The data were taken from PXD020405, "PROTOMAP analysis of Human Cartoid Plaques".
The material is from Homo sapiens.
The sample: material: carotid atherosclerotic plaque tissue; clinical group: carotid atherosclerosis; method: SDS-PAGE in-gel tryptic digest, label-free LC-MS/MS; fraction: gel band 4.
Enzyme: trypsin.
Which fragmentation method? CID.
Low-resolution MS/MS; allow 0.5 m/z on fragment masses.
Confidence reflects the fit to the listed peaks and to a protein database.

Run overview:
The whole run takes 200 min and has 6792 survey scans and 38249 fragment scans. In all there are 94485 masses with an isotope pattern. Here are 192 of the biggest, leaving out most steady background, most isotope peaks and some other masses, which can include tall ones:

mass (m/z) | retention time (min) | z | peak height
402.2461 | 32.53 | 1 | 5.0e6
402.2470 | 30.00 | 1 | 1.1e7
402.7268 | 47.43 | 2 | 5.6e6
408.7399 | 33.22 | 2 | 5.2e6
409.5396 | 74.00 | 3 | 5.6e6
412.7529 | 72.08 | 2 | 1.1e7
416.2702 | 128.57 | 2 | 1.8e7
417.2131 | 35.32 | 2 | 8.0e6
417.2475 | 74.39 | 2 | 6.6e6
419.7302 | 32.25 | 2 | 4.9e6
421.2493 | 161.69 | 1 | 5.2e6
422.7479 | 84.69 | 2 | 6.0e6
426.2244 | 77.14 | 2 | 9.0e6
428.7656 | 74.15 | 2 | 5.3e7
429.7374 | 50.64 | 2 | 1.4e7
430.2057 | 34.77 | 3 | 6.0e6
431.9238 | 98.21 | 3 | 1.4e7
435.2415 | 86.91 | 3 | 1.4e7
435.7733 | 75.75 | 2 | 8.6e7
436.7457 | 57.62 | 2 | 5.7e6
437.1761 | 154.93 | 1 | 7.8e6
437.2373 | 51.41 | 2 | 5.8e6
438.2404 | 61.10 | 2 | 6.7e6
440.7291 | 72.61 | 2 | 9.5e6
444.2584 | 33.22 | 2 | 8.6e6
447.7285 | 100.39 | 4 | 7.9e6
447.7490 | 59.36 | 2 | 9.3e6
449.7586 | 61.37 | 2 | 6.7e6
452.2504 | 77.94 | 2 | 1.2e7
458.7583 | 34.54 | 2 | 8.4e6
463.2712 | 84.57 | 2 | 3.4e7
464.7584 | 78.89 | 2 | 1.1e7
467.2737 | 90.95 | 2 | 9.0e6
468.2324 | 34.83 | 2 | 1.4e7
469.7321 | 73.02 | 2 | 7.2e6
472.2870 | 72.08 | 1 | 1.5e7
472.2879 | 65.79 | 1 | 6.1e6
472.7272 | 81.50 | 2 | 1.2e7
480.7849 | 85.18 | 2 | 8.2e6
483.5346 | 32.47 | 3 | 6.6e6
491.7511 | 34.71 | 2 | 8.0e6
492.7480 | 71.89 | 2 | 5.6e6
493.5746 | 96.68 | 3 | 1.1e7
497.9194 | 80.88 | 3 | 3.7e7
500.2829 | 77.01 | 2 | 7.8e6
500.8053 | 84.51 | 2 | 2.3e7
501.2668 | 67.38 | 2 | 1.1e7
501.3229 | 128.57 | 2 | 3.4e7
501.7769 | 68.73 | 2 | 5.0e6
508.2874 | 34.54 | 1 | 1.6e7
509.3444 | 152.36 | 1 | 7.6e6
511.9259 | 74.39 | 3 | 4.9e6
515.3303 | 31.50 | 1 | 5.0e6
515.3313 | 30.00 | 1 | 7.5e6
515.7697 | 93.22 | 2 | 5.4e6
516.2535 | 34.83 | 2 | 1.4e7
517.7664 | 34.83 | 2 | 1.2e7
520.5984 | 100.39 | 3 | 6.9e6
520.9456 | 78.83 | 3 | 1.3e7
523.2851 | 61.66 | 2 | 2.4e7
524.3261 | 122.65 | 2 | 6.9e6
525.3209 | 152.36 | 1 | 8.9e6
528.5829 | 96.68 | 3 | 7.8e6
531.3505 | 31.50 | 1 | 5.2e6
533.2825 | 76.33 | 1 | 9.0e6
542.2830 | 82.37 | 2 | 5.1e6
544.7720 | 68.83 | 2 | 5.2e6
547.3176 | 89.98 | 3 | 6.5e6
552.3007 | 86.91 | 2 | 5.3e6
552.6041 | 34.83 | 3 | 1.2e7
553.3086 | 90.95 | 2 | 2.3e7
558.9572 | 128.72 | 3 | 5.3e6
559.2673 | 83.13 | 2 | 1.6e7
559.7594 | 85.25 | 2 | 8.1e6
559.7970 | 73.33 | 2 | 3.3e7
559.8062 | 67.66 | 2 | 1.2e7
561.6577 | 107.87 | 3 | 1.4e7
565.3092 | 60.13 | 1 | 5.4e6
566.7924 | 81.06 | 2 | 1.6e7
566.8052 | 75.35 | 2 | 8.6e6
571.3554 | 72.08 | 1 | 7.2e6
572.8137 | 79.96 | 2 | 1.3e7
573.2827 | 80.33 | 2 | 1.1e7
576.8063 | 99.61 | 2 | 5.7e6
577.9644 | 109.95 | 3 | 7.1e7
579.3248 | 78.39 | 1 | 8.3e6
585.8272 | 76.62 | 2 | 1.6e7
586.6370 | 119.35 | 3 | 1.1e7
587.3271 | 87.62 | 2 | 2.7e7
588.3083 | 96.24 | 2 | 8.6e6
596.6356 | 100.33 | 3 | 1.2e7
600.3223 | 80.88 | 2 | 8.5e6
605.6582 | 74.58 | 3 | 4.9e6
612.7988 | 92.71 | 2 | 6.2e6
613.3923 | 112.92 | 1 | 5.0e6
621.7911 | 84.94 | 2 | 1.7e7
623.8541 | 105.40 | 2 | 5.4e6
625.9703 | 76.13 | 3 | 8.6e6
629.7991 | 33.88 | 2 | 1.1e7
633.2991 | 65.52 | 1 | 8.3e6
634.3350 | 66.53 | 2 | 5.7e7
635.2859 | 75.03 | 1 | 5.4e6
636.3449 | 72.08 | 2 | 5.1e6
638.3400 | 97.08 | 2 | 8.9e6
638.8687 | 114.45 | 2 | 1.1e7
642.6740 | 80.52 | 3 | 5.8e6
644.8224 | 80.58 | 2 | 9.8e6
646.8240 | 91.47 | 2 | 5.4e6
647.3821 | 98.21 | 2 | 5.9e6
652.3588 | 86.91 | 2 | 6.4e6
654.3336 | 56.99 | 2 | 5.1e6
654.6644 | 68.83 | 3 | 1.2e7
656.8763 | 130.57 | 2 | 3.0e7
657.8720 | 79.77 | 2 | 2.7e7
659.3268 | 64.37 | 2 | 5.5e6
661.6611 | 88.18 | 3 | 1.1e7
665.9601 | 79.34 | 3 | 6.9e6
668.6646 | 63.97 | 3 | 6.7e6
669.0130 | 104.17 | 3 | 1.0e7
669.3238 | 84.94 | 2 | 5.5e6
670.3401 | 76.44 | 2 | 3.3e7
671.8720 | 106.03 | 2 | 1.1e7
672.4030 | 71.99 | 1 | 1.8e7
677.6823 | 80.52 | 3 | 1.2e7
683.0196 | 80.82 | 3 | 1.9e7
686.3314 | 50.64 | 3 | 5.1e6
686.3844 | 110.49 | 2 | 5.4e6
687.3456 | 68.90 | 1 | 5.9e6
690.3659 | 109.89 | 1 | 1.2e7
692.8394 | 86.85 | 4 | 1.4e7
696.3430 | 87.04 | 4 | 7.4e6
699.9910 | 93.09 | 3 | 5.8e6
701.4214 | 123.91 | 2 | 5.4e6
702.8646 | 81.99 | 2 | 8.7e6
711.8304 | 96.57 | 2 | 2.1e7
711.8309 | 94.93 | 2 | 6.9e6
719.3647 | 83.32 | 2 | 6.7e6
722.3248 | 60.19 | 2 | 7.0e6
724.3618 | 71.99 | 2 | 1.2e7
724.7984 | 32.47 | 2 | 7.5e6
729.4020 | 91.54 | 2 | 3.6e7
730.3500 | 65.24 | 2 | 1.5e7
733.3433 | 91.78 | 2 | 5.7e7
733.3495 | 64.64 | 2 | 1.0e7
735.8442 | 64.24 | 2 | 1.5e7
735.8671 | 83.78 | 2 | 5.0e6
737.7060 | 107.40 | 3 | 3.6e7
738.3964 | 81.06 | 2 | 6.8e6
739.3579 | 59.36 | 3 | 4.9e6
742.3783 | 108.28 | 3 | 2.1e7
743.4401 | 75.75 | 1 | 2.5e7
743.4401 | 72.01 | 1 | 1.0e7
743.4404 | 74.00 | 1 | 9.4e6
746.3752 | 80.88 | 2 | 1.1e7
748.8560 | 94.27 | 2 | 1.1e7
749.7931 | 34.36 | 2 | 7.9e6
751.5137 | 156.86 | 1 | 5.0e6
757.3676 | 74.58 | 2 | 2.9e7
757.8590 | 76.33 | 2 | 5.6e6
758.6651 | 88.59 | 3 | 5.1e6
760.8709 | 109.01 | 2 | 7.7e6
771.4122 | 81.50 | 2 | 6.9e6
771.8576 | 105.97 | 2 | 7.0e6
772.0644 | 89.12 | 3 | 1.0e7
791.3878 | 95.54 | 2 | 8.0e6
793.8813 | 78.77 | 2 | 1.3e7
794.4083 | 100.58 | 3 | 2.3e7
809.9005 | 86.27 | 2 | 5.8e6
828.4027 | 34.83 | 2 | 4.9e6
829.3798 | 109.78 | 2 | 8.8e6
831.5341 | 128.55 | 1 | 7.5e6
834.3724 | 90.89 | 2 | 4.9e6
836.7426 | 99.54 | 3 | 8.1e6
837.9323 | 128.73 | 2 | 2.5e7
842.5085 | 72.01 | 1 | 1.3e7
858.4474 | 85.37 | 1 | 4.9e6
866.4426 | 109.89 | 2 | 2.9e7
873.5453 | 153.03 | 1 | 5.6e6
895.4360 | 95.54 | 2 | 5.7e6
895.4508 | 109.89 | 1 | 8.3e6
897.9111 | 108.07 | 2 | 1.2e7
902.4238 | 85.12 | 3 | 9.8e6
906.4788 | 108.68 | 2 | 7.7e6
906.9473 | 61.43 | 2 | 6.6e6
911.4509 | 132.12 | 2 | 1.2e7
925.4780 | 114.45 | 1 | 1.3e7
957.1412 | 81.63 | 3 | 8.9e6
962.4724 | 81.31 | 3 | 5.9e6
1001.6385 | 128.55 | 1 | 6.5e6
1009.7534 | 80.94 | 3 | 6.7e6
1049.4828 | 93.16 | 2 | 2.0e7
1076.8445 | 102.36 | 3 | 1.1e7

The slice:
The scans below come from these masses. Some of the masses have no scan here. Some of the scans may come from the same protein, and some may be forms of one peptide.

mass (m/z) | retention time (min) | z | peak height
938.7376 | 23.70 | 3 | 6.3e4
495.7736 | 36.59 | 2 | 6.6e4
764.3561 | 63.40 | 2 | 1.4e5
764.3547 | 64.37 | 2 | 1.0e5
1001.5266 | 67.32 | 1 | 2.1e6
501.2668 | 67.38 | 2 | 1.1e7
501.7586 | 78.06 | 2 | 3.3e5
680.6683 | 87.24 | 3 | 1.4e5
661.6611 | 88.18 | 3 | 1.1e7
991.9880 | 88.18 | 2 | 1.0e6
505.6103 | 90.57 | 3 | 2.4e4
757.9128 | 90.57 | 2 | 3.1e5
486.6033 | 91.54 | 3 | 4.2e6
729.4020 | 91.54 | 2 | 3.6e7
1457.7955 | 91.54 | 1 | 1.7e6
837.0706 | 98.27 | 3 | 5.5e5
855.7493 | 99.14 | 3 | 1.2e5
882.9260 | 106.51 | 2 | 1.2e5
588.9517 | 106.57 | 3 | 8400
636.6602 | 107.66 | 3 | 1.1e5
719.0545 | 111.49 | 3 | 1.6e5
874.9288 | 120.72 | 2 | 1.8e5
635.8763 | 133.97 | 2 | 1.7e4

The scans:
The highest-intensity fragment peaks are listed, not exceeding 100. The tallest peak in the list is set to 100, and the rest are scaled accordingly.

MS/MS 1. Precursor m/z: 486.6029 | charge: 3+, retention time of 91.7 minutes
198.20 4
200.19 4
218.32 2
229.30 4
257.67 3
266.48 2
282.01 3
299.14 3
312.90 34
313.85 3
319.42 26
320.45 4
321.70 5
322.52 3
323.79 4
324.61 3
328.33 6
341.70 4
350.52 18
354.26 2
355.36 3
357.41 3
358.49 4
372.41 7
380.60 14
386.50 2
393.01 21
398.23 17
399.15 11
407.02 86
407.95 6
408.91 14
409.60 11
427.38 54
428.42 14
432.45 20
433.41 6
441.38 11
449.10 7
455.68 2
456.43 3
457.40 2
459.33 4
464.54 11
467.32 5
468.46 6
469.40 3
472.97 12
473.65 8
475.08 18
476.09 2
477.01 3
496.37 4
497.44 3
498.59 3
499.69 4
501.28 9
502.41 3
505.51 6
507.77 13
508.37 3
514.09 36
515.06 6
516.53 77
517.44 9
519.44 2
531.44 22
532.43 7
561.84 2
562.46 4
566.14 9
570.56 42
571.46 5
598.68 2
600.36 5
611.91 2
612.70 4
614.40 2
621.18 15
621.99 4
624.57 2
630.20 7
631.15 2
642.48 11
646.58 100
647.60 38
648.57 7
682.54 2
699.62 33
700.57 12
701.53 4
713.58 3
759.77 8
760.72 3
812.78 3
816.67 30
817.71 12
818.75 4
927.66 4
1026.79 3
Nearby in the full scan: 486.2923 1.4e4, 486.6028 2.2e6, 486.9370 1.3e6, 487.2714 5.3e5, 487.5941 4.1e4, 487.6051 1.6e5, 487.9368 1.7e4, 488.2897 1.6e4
What each peak is:
* 218.32 = y2
* 319.42 = y3
* 432.45 = y4
* 531.44 = y5
* 646.58 = y6
* 759.77 = y7
* 380.60 = y7++
* 816.67 = y8
* 408.91 = y8++
* 472.97 = y9++
* 516.53 = y10++
* 566.14 = y11++
* 328.33 = b3
* 427.38 = b4
* 642.48 = b6
* 699.62 = b7
* 350.52 = b7++
* 407.02 = b8++
* 927.66 = b9
* 464.54 = b9++
* 1026.79 = b10
* 514.09 = b10++
* 570.56 = b11++
* 621.18 = b12++ or y12-H2O++
* 428.42 = b4 isotope
* 433.41 = y4 isotope
* 532.43 = y5 isotope
* 647.60 = y6 isotope
* 700.57 = b7 isotope
* 760.72 = y7 isotope
* 817.71 = y8 isotope
Call: AQQVSQGLDVLTAK
P(correct): 99%

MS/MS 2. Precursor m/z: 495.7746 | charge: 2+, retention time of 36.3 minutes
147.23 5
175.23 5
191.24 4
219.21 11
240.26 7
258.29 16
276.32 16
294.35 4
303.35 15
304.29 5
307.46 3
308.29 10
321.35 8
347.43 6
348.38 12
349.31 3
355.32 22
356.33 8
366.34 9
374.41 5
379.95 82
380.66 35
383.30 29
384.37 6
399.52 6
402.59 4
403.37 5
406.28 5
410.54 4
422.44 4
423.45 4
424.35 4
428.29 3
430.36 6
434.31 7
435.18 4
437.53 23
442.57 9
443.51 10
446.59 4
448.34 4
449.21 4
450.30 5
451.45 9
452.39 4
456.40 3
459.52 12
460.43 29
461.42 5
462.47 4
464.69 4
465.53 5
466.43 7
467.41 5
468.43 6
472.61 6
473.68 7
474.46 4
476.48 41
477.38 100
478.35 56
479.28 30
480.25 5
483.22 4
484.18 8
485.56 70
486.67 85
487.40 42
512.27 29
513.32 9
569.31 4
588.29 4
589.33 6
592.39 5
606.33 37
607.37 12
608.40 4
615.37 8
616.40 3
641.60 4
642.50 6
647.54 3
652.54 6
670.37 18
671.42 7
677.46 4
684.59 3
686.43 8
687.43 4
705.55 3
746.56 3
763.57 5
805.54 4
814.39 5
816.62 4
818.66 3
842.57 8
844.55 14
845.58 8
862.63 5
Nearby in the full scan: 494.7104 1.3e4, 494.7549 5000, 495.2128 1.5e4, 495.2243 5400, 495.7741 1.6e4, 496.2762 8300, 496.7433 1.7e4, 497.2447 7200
What each peak is:
* 147.23 = y1
* 479.28 = y4
* 592.39 = y5
* 512.27 = b4
* 569.31 = b5
* 670.37 = b6
* 844.55 = b7
* 258.29 = a2
* 486.67 = precursor-H2O++
* 480.25 = y4 isotope
* 513.32 = b4 isotope
* 671.42 = b6 isotope
* 845.58 = b7 isotope
Call: REILGTC[+71.0371]K
P(correct): 90%

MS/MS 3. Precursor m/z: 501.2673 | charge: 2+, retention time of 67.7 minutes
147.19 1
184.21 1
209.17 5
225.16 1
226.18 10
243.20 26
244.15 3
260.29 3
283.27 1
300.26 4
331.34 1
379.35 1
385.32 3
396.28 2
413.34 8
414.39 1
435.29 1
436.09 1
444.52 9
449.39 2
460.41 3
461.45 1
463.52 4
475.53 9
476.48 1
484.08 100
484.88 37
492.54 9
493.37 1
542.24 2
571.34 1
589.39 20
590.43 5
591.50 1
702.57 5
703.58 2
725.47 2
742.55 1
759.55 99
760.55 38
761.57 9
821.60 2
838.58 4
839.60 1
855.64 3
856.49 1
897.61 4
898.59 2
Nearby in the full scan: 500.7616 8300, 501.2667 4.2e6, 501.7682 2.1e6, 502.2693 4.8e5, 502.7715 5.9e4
What each peak is:
* 260.29 = y2
* 460.41 = y4
* 589.39 = y5
* 702.57 = y6
* 759.55 = y7
* 444.52 = y8++
* 243.20 = b2
* 300.26 = b3
* 413.34 = b4
* 855.64 = b8
* 226.18 = b2-NH3
* 838.58 = b8-NH3
* 385.32 = a4
* 492.54 = precursor-H2O++
* 414.39 = b4 isotope
* 461.45 = y4 isotope
* 590.43 = y5 isotope
* 703.58 = y6 isotope
* 760.55 = y7 isotope
* 839.60 = b8-NH3 isotope
* 856.49 = b8 isotope
Call: NQGIEEALK
P(correct): 99%

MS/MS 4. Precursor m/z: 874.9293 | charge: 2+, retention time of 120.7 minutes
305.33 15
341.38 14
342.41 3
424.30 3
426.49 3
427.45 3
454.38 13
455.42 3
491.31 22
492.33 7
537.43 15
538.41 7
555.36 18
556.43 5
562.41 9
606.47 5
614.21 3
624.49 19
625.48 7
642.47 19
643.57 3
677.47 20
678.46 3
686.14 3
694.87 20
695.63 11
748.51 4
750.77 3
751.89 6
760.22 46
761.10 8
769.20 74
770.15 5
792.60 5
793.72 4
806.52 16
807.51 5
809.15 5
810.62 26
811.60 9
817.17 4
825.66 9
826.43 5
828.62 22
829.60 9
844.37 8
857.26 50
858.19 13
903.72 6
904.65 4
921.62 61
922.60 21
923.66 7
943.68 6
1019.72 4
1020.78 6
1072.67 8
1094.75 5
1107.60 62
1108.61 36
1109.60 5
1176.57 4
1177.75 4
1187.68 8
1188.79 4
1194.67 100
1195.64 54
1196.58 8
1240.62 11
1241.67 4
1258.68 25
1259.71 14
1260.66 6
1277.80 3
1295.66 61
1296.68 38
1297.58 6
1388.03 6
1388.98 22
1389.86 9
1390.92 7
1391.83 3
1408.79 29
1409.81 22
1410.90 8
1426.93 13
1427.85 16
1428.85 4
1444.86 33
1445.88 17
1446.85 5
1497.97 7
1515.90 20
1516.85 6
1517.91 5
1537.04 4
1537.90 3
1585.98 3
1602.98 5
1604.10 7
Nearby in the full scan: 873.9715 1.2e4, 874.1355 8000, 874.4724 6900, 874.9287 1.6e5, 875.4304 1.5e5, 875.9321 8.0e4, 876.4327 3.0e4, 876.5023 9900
What each peak is:
* 305.33 = y3
* 491.31 = y4
* 562.41 = y5
* 677.47 = y6
* 806.52 = y7
* 921.62 = y8
* 1107.60 = y9
* 1194.67 = y10
* 1295.66 = y11
* 1408.79 = y12
* 769.20 = y13++
* 825.66 = y14++
* 341.38 = b3
* 454.38 = b4
* 555.36 = b5
* 642.47 = b6
* 828.62 = b7
* 943.68 = b8
* 1072.67 = b9
* 1187.68 = b10
* 1258.68 = b11
* 1444.86 = b12
* 1515.90 = b13
* 1602.98 = b14
* 1176.57 = y10-H2O
* 760.22 = y13-H2O++
* 537.43 = b5-H2O
* 624.49 = b6-H2O
* 810.62 = b7-H2O
* 1427.85 = b12-NH3
* 1497.97 = b13-H2O
* 426.49 = a4
* 455.42 = b4 isotope
* 492.33 = y4 isotope
* 556.43 = b5 isotope
* 643.57 = b6 isotope
* 678.46 = y6 isotope
* 807.51 = y7 isotope
* 829.60 = b7 isotope
* 922.60 = y8 isotope
* 1108.61 = y9 isotope
* 1188.79 = b10 isotope
* 1195.64 = y10 isotope
* 1259.71 = b11 isotope
* 1296.68 = y11 isotope
* 1409.81 = y12 isotope
* 1428.85 = b12-NH3 isotope
* 1445.88 = b12 isotope
* 1516.85 = b13 isotope
Call: VLQLTSWDEDAWASK
P(correct): 99%

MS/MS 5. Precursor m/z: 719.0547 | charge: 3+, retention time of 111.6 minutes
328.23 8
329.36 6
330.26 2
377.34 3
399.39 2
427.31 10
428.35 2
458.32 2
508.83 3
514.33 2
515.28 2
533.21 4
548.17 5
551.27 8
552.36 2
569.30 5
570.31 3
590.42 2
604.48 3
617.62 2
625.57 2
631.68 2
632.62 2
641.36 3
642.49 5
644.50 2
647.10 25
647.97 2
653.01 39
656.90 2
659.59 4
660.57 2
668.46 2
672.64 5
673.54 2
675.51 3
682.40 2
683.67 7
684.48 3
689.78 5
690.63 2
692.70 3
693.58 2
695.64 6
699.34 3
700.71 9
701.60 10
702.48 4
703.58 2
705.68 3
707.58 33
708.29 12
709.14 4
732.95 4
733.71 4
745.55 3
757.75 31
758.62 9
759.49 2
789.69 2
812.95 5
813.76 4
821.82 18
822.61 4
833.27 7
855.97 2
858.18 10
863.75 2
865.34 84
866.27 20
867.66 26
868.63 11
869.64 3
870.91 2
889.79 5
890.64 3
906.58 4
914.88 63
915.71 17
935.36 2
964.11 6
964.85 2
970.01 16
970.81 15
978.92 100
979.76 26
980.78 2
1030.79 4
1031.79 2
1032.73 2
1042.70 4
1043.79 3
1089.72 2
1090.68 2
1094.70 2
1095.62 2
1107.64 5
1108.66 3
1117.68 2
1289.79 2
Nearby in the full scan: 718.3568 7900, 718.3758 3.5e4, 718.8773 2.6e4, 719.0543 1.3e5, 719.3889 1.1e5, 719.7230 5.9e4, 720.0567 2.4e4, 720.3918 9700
What each peak is:
* 672.64 = y12++
* 757.75 = y14++
* 821.82 = y15++
* 865.34 = y16++
* 914.88 = y17++
* 978.92 = y18++
* 653.01 = y18+++
* 1042.70 = y19++
* 328.23 = b3
* 427.31 = b4
* 642.49 = b6
* 970.01 = y18-H2O++ or y18-NH3++
* 428.35 = b4 isotope
Call: AQQVSQGLDVLTAKVE[+57.0215]NAAR
P(correct): 35%
Runners-up: AQQVSQGLDVLTAK[+57.0215]VENAAR, 35%; other, 30%

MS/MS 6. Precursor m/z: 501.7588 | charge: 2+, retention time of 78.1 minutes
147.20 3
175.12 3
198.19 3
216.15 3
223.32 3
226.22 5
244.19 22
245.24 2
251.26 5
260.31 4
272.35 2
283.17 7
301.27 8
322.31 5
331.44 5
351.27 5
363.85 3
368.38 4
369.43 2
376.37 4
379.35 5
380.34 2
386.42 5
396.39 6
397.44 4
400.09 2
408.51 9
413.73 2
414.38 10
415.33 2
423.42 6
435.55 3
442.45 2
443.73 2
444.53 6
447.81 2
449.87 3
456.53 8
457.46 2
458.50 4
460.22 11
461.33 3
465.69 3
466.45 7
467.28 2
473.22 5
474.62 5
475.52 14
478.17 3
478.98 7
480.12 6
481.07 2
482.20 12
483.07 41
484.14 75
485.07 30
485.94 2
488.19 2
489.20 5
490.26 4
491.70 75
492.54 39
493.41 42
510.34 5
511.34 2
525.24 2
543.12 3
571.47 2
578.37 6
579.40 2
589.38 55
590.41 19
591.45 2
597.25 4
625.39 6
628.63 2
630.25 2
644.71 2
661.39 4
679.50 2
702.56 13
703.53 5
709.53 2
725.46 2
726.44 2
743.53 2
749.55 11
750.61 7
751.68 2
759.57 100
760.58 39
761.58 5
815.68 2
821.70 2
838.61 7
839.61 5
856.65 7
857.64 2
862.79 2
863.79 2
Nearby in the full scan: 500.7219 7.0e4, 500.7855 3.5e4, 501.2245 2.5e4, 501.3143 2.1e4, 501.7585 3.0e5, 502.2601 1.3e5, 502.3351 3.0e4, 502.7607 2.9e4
Relative to scan 3, this peptide measures about 0.98 Da heavier. The peaks in common include scan 3's y2, y4, y5, y6 and y7.
What each peak is:
* 147.20 = y1
* 260.31 = y2
* 331.44 = y3
* 460.22 = y4
* 589.38 = y5
* 702.56 = y6
* 759.57 = y7
* 244.19 = b2
* 301.27 = b3
* 414.38 = b4
* 743.53 = b7
* 571.47 = y5-H2O
* 226.22 = b2-H2O
* 283.17 = b3-H2O
* 396.39 = b4-H2O
* 725.46 = b7-H2O
* 838.61 = b8-H2O
* 415.33 = b4 isotope
* 461.33 = y4 isotope
* 590.41 = y5 isotope
* 703.53 = y6 isotope
* 760.58 = y7 isotope
Call: N[+0.9840]QGIEEALK
P(correct): 60%
Runners-up: NQ[+0.9840]GIEEALK, 40%

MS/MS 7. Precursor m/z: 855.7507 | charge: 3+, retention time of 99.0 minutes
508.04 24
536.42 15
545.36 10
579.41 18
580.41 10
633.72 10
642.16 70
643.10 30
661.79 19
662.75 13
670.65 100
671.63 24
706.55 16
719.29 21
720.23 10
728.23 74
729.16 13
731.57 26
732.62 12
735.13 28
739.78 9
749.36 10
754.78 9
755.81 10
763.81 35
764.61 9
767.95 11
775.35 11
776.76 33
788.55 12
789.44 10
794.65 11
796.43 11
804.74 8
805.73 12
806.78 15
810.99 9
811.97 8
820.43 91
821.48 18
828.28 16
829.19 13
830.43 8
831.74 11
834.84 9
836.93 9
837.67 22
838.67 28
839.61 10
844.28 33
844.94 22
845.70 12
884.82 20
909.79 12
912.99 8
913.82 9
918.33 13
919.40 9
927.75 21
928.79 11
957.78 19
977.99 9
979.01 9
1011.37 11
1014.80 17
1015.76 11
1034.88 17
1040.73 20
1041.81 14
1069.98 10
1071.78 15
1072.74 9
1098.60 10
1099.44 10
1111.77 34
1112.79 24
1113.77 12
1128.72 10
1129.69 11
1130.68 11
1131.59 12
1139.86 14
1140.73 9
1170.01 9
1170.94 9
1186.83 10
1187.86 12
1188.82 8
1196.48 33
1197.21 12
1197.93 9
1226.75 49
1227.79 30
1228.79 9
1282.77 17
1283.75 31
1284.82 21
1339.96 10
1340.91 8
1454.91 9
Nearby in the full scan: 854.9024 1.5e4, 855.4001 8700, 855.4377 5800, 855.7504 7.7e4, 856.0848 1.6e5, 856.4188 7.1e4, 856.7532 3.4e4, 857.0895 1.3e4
What each peak is:
* 545.36 = y4
* 731.57 = y5
* 788.55 = y6
* 1071.78 = y9
* 1128.72 = y10
* 670.65 = y12++
* 728.23 = y13++
* 763.81 = y14++
* 912.99 = y16++
* 1040.73 = b9
* 1111.77 = b10
* 1226.75 = b11
* 776.76 = b15++
* 918.33 = b18++
* 1011.37 = b19++
* 1139.86 = b21++
* 1196.48 = b22++
* 732.62 = y5 isotope
* 1041.81 = b9 isotope
* 1072.74 = y9 isotope
* 1112.79 = b10 isotope
* 1227.79 = b11 isotope
Call: KIDAAQNWLADPNGGPEGE[+57.0215]EQIR
P(correct): 40%
Runners-up: KIDAAQNWLADPNGGPE[+57.0215]GEEQIR, 20%; KIDAAQNWLAD[+57.0215]PNGGPEGEEQIR, 5%; other, 35%

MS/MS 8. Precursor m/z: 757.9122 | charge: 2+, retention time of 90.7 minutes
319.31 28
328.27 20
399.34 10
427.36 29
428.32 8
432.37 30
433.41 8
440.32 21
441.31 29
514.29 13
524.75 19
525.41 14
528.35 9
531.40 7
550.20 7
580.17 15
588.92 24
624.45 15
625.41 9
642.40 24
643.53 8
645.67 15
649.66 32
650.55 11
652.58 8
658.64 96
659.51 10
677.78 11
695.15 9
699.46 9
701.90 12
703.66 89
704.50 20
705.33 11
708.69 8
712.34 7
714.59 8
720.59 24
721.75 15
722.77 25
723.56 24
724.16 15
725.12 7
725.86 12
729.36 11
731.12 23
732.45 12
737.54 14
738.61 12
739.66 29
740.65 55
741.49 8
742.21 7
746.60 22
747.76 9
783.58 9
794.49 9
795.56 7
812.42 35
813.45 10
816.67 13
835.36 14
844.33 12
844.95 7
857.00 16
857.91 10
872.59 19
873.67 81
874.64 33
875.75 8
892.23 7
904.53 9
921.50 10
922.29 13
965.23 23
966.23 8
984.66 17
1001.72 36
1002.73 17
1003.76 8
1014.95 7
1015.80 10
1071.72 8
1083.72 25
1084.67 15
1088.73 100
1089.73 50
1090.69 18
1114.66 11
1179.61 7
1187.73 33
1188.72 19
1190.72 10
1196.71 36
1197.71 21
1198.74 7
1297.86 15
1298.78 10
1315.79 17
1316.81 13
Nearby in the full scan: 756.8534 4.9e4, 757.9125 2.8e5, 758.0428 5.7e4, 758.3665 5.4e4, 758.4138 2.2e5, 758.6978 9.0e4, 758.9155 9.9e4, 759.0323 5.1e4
Relative to scan 1, the neutral mass is about 57.02 Da heavier. Recurring here: that scan's b3, b4, b6, b7, y3, y4 and y5. Moved by the same mass: scan 1's b10 to 1083.72, y6 to 703.66, y7 to 816.67, y8 to 873.67.
What each peak is:
* 319.31 = y3
* 432.37 = y4
* 531.40 = y5
* 703.66 = y6
* 816.67 = y7
* 873.67 = y8
* 1001.72 = y9
* 1088.73 = y10
* 1187.73 = y11
* 1315.79 = y12
* 658.64 = y12++
* 328.27 = b3
* 427.36 = b4
* 514.29 = b5
* 642.40 = b6
* 699.46 = b7
* 812.42 = b8
* 1083.72 = b10
* 1196.71 = b11
* 1071.72 = y10-NH3
* 624.45 = b6-H2O
* 794.49 = b8-H2O
* 1179.61 = b11-NH3
* 399.34 = a4
* 984.66 = b9 or y9-NH3
* 1297.86 = b12 or y12-H2O
* 428.32 = b4 isotope
* 433.41 = y4 isotope
* 643.53 = b6 isotope
* 704.50 = y6 isotope
* 813.45 = b8 isotope
* 874.64 = y8 isotope
* 1002.73 = y9 isotope
* 1084.67 = b10 isotope
* 1089.73 = y10 isotope
* 1188.72 = y11 isotope
* 1197.71 = b11 isotope
* 1316.81 = y12 isotope
Call: AQQVSQGLD[+57.0215]VLTAK
P(correct): 90%

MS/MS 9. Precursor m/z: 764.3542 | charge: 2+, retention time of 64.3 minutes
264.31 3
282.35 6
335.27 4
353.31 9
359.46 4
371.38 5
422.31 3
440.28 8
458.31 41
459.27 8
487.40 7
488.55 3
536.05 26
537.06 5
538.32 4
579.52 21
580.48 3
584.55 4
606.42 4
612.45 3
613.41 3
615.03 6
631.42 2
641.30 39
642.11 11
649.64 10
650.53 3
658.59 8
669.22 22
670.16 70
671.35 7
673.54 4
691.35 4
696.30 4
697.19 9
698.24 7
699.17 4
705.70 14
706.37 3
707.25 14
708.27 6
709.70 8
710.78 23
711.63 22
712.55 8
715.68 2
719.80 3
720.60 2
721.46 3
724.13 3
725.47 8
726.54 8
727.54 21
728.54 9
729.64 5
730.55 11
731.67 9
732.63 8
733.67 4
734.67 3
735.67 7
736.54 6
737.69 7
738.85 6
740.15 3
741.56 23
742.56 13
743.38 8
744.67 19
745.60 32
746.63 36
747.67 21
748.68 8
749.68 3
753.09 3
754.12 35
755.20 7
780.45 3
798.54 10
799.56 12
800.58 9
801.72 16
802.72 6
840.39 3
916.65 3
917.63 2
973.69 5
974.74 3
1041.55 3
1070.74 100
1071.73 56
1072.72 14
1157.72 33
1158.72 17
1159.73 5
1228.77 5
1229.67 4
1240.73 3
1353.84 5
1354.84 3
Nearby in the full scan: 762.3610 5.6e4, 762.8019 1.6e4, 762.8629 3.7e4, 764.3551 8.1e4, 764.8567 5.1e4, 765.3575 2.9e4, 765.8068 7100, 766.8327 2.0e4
What each peak is:
* 359.46 = y3
* 673.54 = y5
* 730.55 = y6
* 801.72 = y7
* 916.65 = y8
* 973.69 = y9
* 1070.74 = y10
* 536.05 = y10++
* 1157.72 = y11
* 579.52 = y11++
* 1228.77 = y12
* 658.59 = y13++
* 707.25 = y14++
* 371.38 = b4
* 458.31 = b5
* 612.45 = b7
* 727.54 = b8
* 798.54 = b9
* 1041.55 = b11
* 1240.73 = b13
* 1353.84 = b14
* 649.64 = y13-H2O++
* 282.35 = b3-H2O
* 353.31 = b4-H2O
* 440.28 = b5-H2O
* 780.45 = b9-H2O
* 459.27 = b5 isotope
* 728.54 = b8 isotope
* 802.72 = y7 isotope
* 974.74 = y9 isotope
* 1071.73 = y10 isotope
* 1158.72 = y11 isotope
* 1229.67 = y12 isotope
* 1354.84 = b14 isotope
Call: DPSASPGDAGE[+57.0215]QAIR
P(correct): 75%
Runners-up: other, 25%

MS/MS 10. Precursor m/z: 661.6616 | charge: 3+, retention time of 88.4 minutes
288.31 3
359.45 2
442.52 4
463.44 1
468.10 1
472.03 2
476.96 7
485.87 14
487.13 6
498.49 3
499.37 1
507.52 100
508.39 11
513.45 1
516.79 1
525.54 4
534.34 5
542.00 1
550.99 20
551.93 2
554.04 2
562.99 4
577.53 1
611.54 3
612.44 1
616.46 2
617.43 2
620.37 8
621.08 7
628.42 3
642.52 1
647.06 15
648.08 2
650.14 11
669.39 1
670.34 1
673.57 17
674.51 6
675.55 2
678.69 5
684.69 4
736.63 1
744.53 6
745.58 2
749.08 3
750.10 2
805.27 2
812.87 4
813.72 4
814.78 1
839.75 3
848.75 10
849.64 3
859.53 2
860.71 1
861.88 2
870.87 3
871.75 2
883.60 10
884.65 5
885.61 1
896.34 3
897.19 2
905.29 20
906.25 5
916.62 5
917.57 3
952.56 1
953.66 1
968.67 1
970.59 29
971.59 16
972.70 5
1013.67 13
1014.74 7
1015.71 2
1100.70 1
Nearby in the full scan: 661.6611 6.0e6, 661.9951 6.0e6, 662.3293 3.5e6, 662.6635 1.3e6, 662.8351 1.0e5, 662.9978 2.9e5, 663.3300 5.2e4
What each peak is:
* 288.31 = y2
* 359.45 = y3
* 673.57 = y6
* 744.53 = y7
* 859.53 = y8
* 916.62 = y9
* 1013.67 = y10
* 507.52 = y10++
* 550.99 = y11++
* 678.69 = y14++
* 628.42 = b5
* 883.60 = b8
* 442.52 = b8++
* 970.59 = b9
* 485.87 = b9++
* 534.34 = b10++
* 562.99 = b11++
* 620.37 = b12++
* 684.69 = b14++
* 749.08 = b15++
* 848.75 = b17++
* 905.29 = b18++
* 647.06 = b13-H2O++
* 674.51 = y6 isotope
* 745.58 = y7 isotope
* 860.71 = y8 isotope
* 884.65 = b8 isotope
* 917.57 = y9 isotope
* 971.59 = b9 isotope
* 1014.74 = y10 isotope
Call: GWLRDPSASPGDAGEQAIR
P(correct): 99%

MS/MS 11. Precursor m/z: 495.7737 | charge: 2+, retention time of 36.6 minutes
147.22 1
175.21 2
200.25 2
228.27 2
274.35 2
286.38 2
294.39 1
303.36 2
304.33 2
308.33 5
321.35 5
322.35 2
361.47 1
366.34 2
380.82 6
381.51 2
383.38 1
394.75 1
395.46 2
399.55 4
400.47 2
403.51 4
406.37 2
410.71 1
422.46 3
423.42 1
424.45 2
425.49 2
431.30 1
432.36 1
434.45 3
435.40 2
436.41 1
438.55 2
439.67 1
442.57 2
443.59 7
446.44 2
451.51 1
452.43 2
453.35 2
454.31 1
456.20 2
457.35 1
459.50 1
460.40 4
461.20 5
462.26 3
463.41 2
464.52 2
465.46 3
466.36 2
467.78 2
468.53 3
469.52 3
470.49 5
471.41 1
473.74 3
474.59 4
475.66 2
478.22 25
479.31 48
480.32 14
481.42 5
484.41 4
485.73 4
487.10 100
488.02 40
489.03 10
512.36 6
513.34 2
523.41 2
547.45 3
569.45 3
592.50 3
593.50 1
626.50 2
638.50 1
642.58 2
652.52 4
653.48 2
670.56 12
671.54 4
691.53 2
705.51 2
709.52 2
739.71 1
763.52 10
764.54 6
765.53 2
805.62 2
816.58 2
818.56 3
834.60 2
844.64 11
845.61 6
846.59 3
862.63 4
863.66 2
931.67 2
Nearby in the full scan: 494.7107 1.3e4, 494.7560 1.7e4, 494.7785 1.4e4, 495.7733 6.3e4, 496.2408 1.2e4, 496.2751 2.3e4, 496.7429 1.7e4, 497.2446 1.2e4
The same precursor as scan 2 and at about the same time. The peaks in common include that scan's b4, b5, b6, b7, y4 and y5.
What each peak is:
* 321.35 = y2
* 422.46 = y3
* 479.31 = y4
* 592.50 = y5
* 399.55 = b3
* 512.36 = b4
* 569.45 = b5
* 670.56 = b6
* 844.64 = b7
* 652.52 = b6-H2O
* 487.10 = precursor-H2O++
* 480.32 = y4 isotope
* 513.34 = b4 isotope
* 593.50 = y5 isotope
* 671.54 = b6 isotope
* 845.61 = b7 isotope
Call: REILGTC[+71.0371]K
P(correct): 90%

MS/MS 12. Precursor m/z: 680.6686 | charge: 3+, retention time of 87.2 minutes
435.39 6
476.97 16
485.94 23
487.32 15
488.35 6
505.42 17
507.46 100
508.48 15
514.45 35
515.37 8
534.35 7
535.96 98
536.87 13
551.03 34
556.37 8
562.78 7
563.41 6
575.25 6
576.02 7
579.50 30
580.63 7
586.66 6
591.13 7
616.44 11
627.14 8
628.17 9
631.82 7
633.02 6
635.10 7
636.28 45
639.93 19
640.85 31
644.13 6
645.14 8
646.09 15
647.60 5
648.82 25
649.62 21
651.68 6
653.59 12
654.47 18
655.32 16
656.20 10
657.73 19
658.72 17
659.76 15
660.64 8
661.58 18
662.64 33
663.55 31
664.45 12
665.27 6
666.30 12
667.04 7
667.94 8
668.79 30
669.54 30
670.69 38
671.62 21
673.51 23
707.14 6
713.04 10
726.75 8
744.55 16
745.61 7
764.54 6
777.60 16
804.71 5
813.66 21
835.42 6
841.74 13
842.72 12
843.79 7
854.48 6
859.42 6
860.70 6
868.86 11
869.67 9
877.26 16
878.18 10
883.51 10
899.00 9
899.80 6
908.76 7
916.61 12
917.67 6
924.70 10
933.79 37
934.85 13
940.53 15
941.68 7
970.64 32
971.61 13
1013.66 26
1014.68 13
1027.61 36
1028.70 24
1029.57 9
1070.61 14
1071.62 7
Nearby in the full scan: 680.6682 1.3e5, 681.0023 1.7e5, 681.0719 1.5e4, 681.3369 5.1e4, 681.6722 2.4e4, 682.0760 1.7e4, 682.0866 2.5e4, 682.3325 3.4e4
What each peak is: nothing assigned
Call: unidentified

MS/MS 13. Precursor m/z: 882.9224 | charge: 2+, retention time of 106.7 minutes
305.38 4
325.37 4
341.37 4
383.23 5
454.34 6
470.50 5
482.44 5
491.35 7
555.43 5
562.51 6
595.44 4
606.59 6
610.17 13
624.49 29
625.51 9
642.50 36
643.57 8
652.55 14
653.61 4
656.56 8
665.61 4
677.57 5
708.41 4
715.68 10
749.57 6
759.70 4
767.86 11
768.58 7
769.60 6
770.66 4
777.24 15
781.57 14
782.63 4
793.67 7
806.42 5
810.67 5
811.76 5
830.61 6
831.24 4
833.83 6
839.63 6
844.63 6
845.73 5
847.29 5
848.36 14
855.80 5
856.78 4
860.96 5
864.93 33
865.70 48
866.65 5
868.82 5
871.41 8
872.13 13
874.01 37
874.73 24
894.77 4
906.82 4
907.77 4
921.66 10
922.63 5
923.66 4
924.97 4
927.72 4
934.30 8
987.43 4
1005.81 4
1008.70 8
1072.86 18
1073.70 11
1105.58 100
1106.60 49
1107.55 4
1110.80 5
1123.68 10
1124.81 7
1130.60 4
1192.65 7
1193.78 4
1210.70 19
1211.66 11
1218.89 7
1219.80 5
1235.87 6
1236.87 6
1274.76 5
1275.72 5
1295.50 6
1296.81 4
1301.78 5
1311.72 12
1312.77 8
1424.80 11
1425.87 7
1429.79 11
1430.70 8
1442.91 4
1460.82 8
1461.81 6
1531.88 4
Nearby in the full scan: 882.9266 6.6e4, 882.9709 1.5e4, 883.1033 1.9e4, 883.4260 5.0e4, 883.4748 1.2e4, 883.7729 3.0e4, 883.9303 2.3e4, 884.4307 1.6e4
Relative to scan 4, this peptide measures about 15.99 Da heavier. Recurring here: scan 4's b3, b5, b6, y3, y4, y6 and y8. Moved by the same mass: that scan's b7 to 844.63, b11 to 1274.76, b12 to 1460.82, b13 to 1531.88, y9 to 1123.68.
What each peak is:
* 305.38 = y3
* 491.35 = y4
* 677.57 = y6
* 921.66 = y8
* 1123.68 = y9
* 1210.70 = y10
* 1311.72 = y11
* 1424.80 = y12
* 777.24 = y13++
* 341.37 = b3
* 555.43 = b5
* 642.50 = b6
* 844.63 = b7
* 1274.76 = b11
* 1460.82 = b12
* 1531.88 = b13
* 1105.58 = y9-H2O
* 1192.65 = y10-H2O
* 624.49 = b6-H2O
* 1442.91 = b12-H2O
* 874.01 = precursor-H2O++
* 643.57 = b6 isotope
* 922.63 = y8 isotope
* 1106.60 = y9-H2O isotope
* 1124.81 = y9 isotope
* 1193.78 = y10-H2O isotope
* 1211.66 = y10 isotope
* 1275.72 = b11 isotope
* 1312.77 = y11 isotope
* 1425.87 = y12 isotope
* 1461.81 = b12 isotope
Call: VLQLTSW[+15.9949]DEDAWASK
P(correct): 90%

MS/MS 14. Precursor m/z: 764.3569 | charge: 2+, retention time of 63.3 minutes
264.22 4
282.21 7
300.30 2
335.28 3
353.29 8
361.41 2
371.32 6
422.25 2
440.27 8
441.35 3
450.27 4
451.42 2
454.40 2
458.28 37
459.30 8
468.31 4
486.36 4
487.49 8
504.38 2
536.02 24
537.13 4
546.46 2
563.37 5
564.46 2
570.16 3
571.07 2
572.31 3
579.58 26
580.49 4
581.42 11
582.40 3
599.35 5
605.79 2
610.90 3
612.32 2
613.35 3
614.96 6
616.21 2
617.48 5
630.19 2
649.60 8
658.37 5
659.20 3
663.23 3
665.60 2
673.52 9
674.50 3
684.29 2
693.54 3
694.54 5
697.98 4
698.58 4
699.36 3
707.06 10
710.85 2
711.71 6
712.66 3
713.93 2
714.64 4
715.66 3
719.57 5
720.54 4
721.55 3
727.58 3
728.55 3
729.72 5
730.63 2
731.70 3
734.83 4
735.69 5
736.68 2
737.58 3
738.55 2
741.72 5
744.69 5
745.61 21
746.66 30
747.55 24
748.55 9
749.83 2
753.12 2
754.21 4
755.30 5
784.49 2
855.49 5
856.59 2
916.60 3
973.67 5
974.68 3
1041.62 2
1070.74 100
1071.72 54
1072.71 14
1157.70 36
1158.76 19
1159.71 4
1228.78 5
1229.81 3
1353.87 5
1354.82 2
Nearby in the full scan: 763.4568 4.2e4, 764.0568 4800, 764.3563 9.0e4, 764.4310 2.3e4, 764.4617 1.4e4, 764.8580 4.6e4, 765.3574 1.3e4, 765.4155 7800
What each peak is:
* 487.49 = y4
* 673.52 = y6
* 916.60 = y8
* 973.67 = y9
* 1070.74 = y10
* 536.02 = y10++
* 1157.70 = y11
* 579.58 = y11++
* 1228.78 = y12
* 707.06 = y14++
* 300.30 = b3
* 371.32 = b4
* 458.28 = b5
* 612.32 = b7
* 784.49 = b8
* 855.49 = b9
* 1041.62 = b11
* 1353.87 = b14
* 282.21 = b3-H2O
* 353.29 = b4-H2O
* 440.27 = b5-H2O
* 459.30 = b5 isotope
* 674.50 = y6 isotope
* 856.59 = b9 isotope
* 974.68 = y9 isotope
* 1071.72 = y10 isotope
* 1158.76 = y11 isotope
* 1229.81 = y12 isotope
* 1354.82 = b14 isotope
Call: DPSASPGD[+57.0215]AGEQAIR
P(correct): 85%
Runners-up: other, 15%

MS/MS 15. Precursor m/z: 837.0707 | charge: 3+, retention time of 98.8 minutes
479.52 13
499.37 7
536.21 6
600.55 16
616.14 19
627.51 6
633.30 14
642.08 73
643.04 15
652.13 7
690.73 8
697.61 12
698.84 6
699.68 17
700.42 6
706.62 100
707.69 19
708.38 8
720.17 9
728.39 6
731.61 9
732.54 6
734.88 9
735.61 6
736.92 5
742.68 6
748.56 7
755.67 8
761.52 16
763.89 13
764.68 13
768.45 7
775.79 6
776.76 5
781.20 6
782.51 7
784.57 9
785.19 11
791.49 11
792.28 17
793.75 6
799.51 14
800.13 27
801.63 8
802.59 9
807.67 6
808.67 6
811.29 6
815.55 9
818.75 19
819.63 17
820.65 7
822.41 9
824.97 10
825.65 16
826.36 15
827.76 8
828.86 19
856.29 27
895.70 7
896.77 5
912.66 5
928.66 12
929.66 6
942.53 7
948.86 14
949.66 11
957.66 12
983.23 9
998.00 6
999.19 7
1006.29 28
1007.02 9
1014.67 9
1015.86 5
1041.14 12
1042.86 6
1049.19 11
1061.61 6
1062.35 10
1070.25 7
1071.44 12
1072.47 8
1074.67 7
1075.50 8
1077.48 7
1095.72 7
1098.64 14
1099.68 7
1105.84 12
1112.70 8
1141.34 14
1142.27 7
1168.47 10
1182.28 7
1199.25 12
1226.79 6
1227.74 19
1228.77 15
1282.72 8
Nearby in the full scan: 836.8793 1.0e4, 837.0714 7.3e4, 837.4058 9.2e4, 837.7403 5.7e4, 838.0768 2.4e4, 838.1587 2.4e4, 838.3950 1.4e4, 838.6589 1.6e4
What each peak is:
* 957.66 = y8
* 1014.67 = y9
* 1071.44 = y10
* 1282.72 = y12
* 642.08 = y12++
* 699.68 = y13++
* 734.88 = y14++
* 791.49 = y15++
* 1006.29 = y18++
* 499.37 = b5
* 627.51 = b6
* 1112.70 = b10
* 1227.74 = b11
* 720.17 = b13++
* 748.56 = b14++
* 825.65 = b16++
* 983.23 = b19++
* 1015.86 = y9 isotope
* 1072.47 = y10 isotope
* 1228.77 = b11 isotope
Call: KIDAAQN[+0.9840]WLADPNGGPEGEEQIR
P(correct): 80%
Runners-up: KIDAAQ[+0.9840]NWLADPNGGPEGEEQIR, 10%; KIDAAQNWLADPN[+0.9840]GGPEGEEQIR, 5%

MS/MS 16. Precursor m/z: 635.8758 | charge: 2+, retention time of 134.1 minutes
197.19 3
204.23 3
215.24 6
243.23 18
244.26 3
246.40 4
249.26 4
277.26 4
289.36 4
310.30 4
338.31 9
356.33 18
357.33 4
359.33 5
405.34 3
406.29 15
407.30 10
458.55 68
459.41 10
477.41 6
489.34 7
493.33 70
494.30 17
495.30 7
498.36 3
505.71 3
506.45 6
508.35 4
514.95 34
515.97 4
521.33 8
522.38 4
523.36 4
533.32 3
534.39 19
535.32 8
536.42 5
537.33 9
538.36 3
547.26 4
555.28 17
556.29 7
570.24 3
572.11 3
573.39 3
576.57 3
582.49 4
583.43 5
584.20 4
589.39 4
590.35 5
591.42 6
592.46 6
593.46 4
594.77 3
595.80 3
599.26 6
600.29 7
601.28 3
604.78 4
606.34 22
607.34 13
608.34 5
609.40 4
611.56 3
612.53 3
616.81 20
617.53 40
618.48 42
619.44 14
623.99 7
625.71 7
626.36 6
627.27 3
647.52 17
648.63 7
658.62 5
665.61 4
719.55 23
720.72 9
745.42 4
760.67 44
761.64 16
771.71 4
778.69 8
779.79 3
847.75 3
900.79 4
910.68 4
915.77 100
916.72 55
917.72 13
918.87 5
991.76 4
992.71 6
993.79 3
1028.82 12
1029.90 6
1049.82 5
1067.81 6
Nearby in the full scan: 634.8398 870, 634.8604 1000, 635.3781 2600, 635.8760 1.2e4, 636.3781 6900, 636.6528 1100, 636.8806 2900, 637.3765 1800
What each peak is: nothing assigned
Call: no reliable match

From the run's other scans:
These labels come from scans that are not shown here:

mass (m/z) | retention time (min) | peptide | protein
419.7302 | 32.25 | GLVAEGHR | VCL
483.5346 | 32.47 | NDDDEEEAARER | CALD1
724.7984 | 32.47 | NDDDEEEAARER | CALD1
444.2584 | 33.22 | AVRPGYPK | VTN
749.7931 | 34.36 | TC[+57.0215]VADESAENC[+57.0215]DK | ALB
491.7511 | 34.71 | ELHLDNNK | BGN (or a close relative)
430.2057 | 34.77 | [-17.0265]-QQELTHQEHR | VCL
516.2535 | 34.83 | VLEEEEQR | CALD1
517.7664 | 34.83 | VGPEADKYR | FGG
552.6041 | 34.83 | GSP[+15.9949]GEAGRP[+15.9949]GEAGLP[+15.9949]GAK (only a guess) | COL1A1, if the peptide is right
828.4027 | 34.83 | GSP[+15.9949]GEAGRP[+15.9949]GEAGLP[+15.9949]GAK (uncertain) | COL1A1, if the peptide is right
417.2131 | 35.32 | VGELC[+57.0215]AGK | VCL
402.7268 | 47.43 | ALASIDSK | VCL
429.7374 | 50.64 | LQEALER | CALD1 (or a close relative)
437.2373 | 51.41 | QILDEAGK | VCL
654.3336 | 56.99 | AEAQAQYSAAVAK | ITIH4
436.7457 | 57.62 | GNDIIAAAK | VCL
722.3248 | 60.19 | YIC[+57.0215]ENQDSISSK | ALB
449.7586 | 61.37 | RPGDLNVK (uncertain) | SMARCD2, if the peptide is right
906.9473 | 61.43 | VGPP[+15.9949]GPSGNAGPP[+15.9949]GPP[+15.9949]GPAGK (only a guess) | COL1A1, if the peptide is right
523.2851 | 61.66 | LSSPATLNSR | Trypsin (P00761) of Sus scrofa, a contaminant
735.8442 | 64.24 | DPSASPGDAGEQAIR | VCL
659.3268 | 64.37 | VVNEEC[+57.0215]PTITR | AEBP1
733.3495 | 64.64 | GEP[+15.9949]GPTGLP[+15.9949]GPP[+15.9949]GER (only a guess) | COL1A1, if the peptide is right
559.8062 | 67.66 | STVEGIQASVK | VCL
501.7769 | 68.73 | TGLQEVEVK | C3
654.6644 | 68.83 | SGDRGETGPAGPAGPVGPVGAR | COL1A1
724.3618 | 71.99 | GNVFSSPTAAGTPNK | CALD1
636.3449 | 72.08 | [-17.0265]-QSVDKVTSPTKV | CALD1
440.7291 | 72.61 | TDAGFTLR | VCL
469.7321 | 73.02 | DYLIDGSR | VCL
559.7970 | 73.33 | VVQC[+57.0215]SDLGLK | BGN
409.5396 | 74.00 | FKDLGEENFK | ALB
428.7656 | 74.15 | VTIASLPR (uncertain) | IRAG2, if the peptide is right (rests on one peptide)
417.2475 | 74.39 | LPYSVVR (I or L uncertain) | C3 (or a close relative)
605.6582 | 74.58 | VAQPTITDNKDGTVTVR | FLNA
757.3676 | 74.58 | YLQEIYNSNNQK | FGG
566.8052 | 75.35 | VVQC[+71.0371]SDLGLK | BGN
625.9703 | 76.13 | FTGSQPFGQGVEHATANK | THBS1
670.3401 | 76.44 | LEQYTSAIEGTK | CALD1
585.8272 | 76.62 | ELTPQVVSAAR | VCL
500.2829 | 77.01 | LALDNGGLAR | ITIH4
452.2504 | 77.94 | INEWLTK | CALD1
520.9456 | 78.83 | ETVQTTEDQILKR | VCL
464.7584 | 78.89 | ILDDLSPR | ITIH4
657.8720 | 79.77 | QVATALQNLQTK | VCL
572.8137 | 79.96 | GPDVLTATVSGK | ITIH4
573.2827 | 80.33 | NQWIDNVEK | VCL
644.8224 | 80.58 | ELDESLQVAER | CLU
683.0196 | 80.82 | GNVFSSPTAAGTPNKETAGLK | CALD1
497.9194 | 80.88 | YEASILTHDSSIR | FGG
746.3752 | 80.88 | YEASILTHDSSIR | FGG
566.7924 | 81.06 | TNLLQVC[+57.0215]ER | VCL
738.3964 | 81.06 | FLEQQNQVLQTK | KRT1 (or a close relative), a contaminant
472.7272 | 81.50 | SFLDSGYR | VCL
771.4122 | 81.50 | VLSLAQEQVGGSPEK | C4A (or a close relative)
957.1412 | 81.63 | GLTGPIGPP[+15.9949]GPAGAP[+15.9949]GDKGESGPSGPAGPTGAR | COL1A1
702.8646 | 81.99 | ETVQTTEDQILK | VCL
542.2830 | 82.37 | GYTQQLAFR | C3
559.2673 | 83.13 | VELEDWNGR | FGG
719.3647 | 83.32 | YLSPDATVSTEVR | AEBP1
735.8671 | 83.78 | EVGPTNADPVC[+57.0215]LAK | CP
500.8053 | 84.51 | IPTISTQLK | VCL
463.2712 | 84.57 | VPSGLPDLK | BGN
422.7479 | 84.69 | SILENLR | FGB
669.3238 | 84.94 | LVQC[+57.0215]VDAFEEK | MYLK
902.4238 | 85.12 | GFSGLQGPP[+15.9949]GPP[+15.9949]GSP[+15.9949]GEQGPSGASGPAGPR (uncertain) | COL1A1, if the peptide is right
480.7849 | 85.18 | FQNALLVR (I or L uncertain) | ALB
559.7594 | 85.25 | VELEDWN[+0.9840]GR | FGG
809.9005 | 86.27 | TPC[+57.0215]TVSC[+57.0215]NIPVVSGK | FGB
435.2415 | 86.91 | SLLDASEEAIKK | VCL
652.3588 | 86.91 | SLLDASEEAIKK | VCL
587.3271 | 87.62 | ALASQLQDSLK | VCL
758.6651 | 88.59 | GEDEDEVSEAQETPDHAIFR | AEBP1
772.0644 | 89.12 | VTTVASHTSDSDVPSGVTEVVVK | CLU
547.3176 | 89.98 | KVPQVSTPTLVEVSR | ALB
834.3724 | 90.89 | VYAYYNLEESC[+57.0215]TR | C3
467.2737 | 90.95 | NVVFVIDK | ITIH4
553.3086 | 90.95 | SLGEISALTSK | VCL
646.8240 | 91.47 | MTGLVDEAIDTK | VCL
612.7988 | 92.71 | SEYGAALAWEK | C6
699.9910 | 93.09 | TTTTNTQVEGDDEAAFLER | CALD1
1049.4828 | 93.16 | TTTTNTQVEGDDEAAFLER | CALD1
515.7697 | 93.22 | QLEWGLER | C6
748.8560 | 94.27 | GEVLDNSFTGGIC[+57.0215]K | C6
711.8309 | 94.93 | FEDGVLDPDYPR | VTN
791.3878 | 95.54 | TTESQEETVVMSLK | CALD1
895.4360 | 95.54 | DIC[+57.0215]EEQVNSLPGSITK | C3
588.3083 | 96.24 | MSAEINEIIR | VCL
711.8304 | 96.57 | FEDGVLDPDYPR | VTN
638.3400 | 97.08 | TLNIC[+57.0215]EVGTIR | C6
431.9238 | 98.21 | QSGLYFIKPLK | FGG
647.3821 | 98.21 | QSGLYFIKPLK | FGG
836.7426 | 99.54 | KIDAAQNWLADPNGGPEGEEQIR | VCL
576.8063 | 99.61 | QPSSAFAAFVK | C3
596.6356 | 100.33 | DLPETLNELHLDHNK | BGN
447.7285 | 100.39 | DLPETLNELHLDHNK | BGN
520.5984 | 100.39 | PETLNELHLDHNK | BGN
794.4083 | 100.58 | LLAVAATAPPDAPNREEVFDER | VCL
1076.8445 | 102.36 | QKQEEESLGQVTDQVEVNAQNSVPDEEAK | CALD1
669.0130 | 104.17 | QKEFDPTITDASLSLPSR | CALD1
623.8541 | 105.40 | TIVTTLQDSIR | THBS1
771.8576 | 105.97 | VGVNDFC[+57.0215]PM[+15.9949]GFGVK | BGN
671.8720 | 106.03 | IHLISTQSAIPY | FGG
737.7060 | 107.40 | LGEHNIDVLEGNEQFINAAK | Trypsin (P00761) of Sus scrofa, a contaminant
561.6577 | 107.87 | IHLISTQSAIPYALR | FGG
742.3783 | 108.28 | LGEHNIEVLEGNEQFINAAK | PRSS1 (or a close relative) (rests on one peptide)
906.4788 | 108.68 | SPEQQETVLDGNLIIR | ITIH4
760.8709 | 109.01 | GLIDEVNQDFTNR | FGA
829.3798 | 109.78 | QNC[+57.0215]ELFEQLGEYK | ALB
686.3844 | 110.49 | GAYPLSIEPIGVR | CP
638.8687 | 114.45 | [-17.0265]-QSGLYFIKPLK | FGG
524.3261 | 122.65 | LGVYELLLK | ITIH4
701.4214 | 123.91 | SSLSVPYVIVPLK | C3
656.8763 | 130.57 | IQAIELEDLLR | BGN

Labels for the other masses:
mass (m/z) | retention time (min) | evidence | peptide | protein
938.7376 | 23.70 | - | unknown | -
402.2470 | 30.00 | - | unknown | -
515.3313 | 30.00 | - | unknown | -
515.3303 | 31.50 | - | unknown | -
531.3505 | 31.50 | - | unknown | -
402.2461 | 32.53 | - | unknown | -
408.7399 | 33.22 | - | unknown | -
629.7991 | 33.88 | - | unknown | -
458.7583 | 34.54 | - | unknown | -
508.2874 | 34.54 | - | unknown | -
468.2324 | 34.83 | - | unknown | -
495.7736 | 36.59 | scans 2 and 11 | REILGTC[+71.0371]K | VCL
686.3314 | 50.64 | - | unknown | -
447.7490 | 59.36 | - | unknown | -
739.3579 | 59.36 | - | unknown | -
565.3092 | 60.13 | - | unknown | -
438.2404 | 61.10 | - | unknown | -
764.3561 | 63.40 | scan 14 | DPSASPGD[+57.0215]AGEQAIR | VCL
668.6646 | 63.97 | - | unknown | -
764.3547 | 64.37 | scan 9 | DPSASPGDAGE[+57.0215]QAIR (uncertain) | VCL, if the peptide is right
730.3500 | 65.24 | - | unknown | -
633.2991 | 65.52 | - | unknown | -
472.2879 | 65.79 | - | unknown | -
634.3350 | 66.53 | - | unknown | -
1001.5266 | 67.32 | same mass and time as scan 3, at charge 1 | NQGIEEALK | VCL
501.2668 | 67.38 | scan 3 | NQGIEEALK | VCL
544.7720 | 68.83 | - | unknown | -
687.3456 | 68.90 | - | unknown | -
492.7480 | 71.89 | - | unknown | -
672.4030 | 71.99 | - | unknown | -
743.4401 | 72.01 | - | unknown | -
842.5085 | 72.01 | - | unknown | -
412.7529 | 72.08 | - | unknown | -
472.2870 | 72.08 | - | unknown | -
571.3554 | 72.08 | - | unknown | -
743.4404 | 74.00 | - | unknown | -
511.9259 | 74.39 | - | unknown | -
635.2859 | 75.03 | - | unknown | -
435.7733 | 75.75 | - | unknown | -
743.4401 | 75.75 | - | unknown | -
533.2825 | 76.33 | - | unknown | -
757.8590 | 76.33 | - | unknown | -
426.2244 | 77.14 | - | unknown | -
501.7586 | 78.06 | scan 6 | N[+0.9840]QGIEEALK (site uncertain) | VCL
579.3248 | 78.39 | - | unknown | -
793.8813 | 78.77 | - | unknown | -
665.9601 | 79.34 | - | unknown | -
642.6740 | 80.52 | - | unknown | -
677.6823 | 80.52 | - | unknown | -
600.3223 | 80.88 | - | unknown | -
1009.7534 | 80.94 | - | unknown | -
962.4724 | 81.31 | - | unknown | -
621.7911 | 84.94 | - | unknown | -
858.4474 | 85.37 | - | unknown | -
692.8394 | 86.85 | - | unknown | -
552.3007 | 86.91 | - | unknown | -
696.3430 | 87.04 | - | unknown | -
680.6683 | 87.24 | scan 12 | unknown | -
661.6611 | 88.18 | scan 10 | GWLRDPSASPGDAGEQAIR | VCL
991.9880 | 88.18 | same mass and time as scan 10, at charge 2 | GWLRDPSASPGDAGEQAIR | VCL
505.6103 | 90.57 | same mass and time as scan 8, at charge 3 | AQQVSQGLD[+57.0215]VLTAK | VCL
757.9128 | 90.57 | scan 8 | AQQVSQGLD[+57.0215]VLTAK | VCL
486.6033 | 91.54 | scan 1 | AQQVSQGLDVLTAK | VCL
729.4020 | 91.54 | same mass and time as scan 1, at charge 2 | AQQVSQGLDVLTAK | VCL
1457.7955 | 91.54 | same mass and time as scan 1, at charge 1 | AQQVSQGLDVLTAK | VCL
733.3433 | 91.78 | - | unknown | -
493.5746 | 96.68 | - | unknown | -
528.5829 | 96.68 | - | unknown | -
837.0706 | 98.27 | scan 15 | KIDAAQN[+0.9840]WLADPNGGPEGEEQIR (site uncertain) | VCL
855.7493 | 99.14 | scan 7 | KIDAAQNWLADPNGGPEGE[+57.0215]EQIR (only a guess) | VCL, if the peptide is right
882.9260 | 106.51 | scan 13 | VLQLTSW[+15.9949]DEDAWASK | VCL
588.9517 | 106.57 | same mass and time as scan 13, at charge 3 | VLQLTSW[+15.9949]DEDAWASK | VCL
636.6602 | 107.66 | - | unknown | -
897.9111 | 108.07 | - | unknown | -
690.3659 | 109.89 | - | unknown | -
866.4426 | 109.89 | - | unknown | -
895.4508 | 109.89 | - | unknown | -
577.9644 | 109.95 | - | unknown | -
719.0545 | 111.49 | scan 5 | AQQVSQGLDVLTAKVE[+57.0215]NAAR (only a guess) | VCL, if the peptide is right
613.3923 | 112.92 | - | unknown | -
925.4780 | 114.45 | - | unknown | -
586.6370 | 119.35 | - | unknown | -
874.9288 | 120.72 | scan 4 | VLQLTSWDEDAWASK | VCL
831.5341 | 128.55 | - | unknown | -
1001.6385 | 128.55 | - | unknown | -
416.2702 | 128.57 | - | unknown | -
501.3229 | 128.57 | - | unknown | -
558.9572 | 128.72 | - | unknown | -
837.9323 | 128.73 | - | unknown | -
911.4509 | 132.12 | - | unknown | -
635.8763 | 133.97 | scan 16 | unknown | -
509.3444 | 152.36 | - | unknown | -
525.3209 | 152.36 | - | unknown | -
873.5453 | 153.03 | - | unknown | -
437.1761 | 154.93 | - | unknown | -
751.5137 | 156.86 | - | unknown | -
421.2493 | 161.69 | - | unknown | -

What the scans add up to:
- Scans 1, 2, 3, 4, 6, 8, 10, 11, 13, 14 and 15: 7 peptides of Vinculin (VCL, P18206). These scans cover residues 220-228, 247-261, 282-300, 319-326, 353-366 and 387-409 of its 1134 residues. Scans 5, 7 and 9 may belong here too.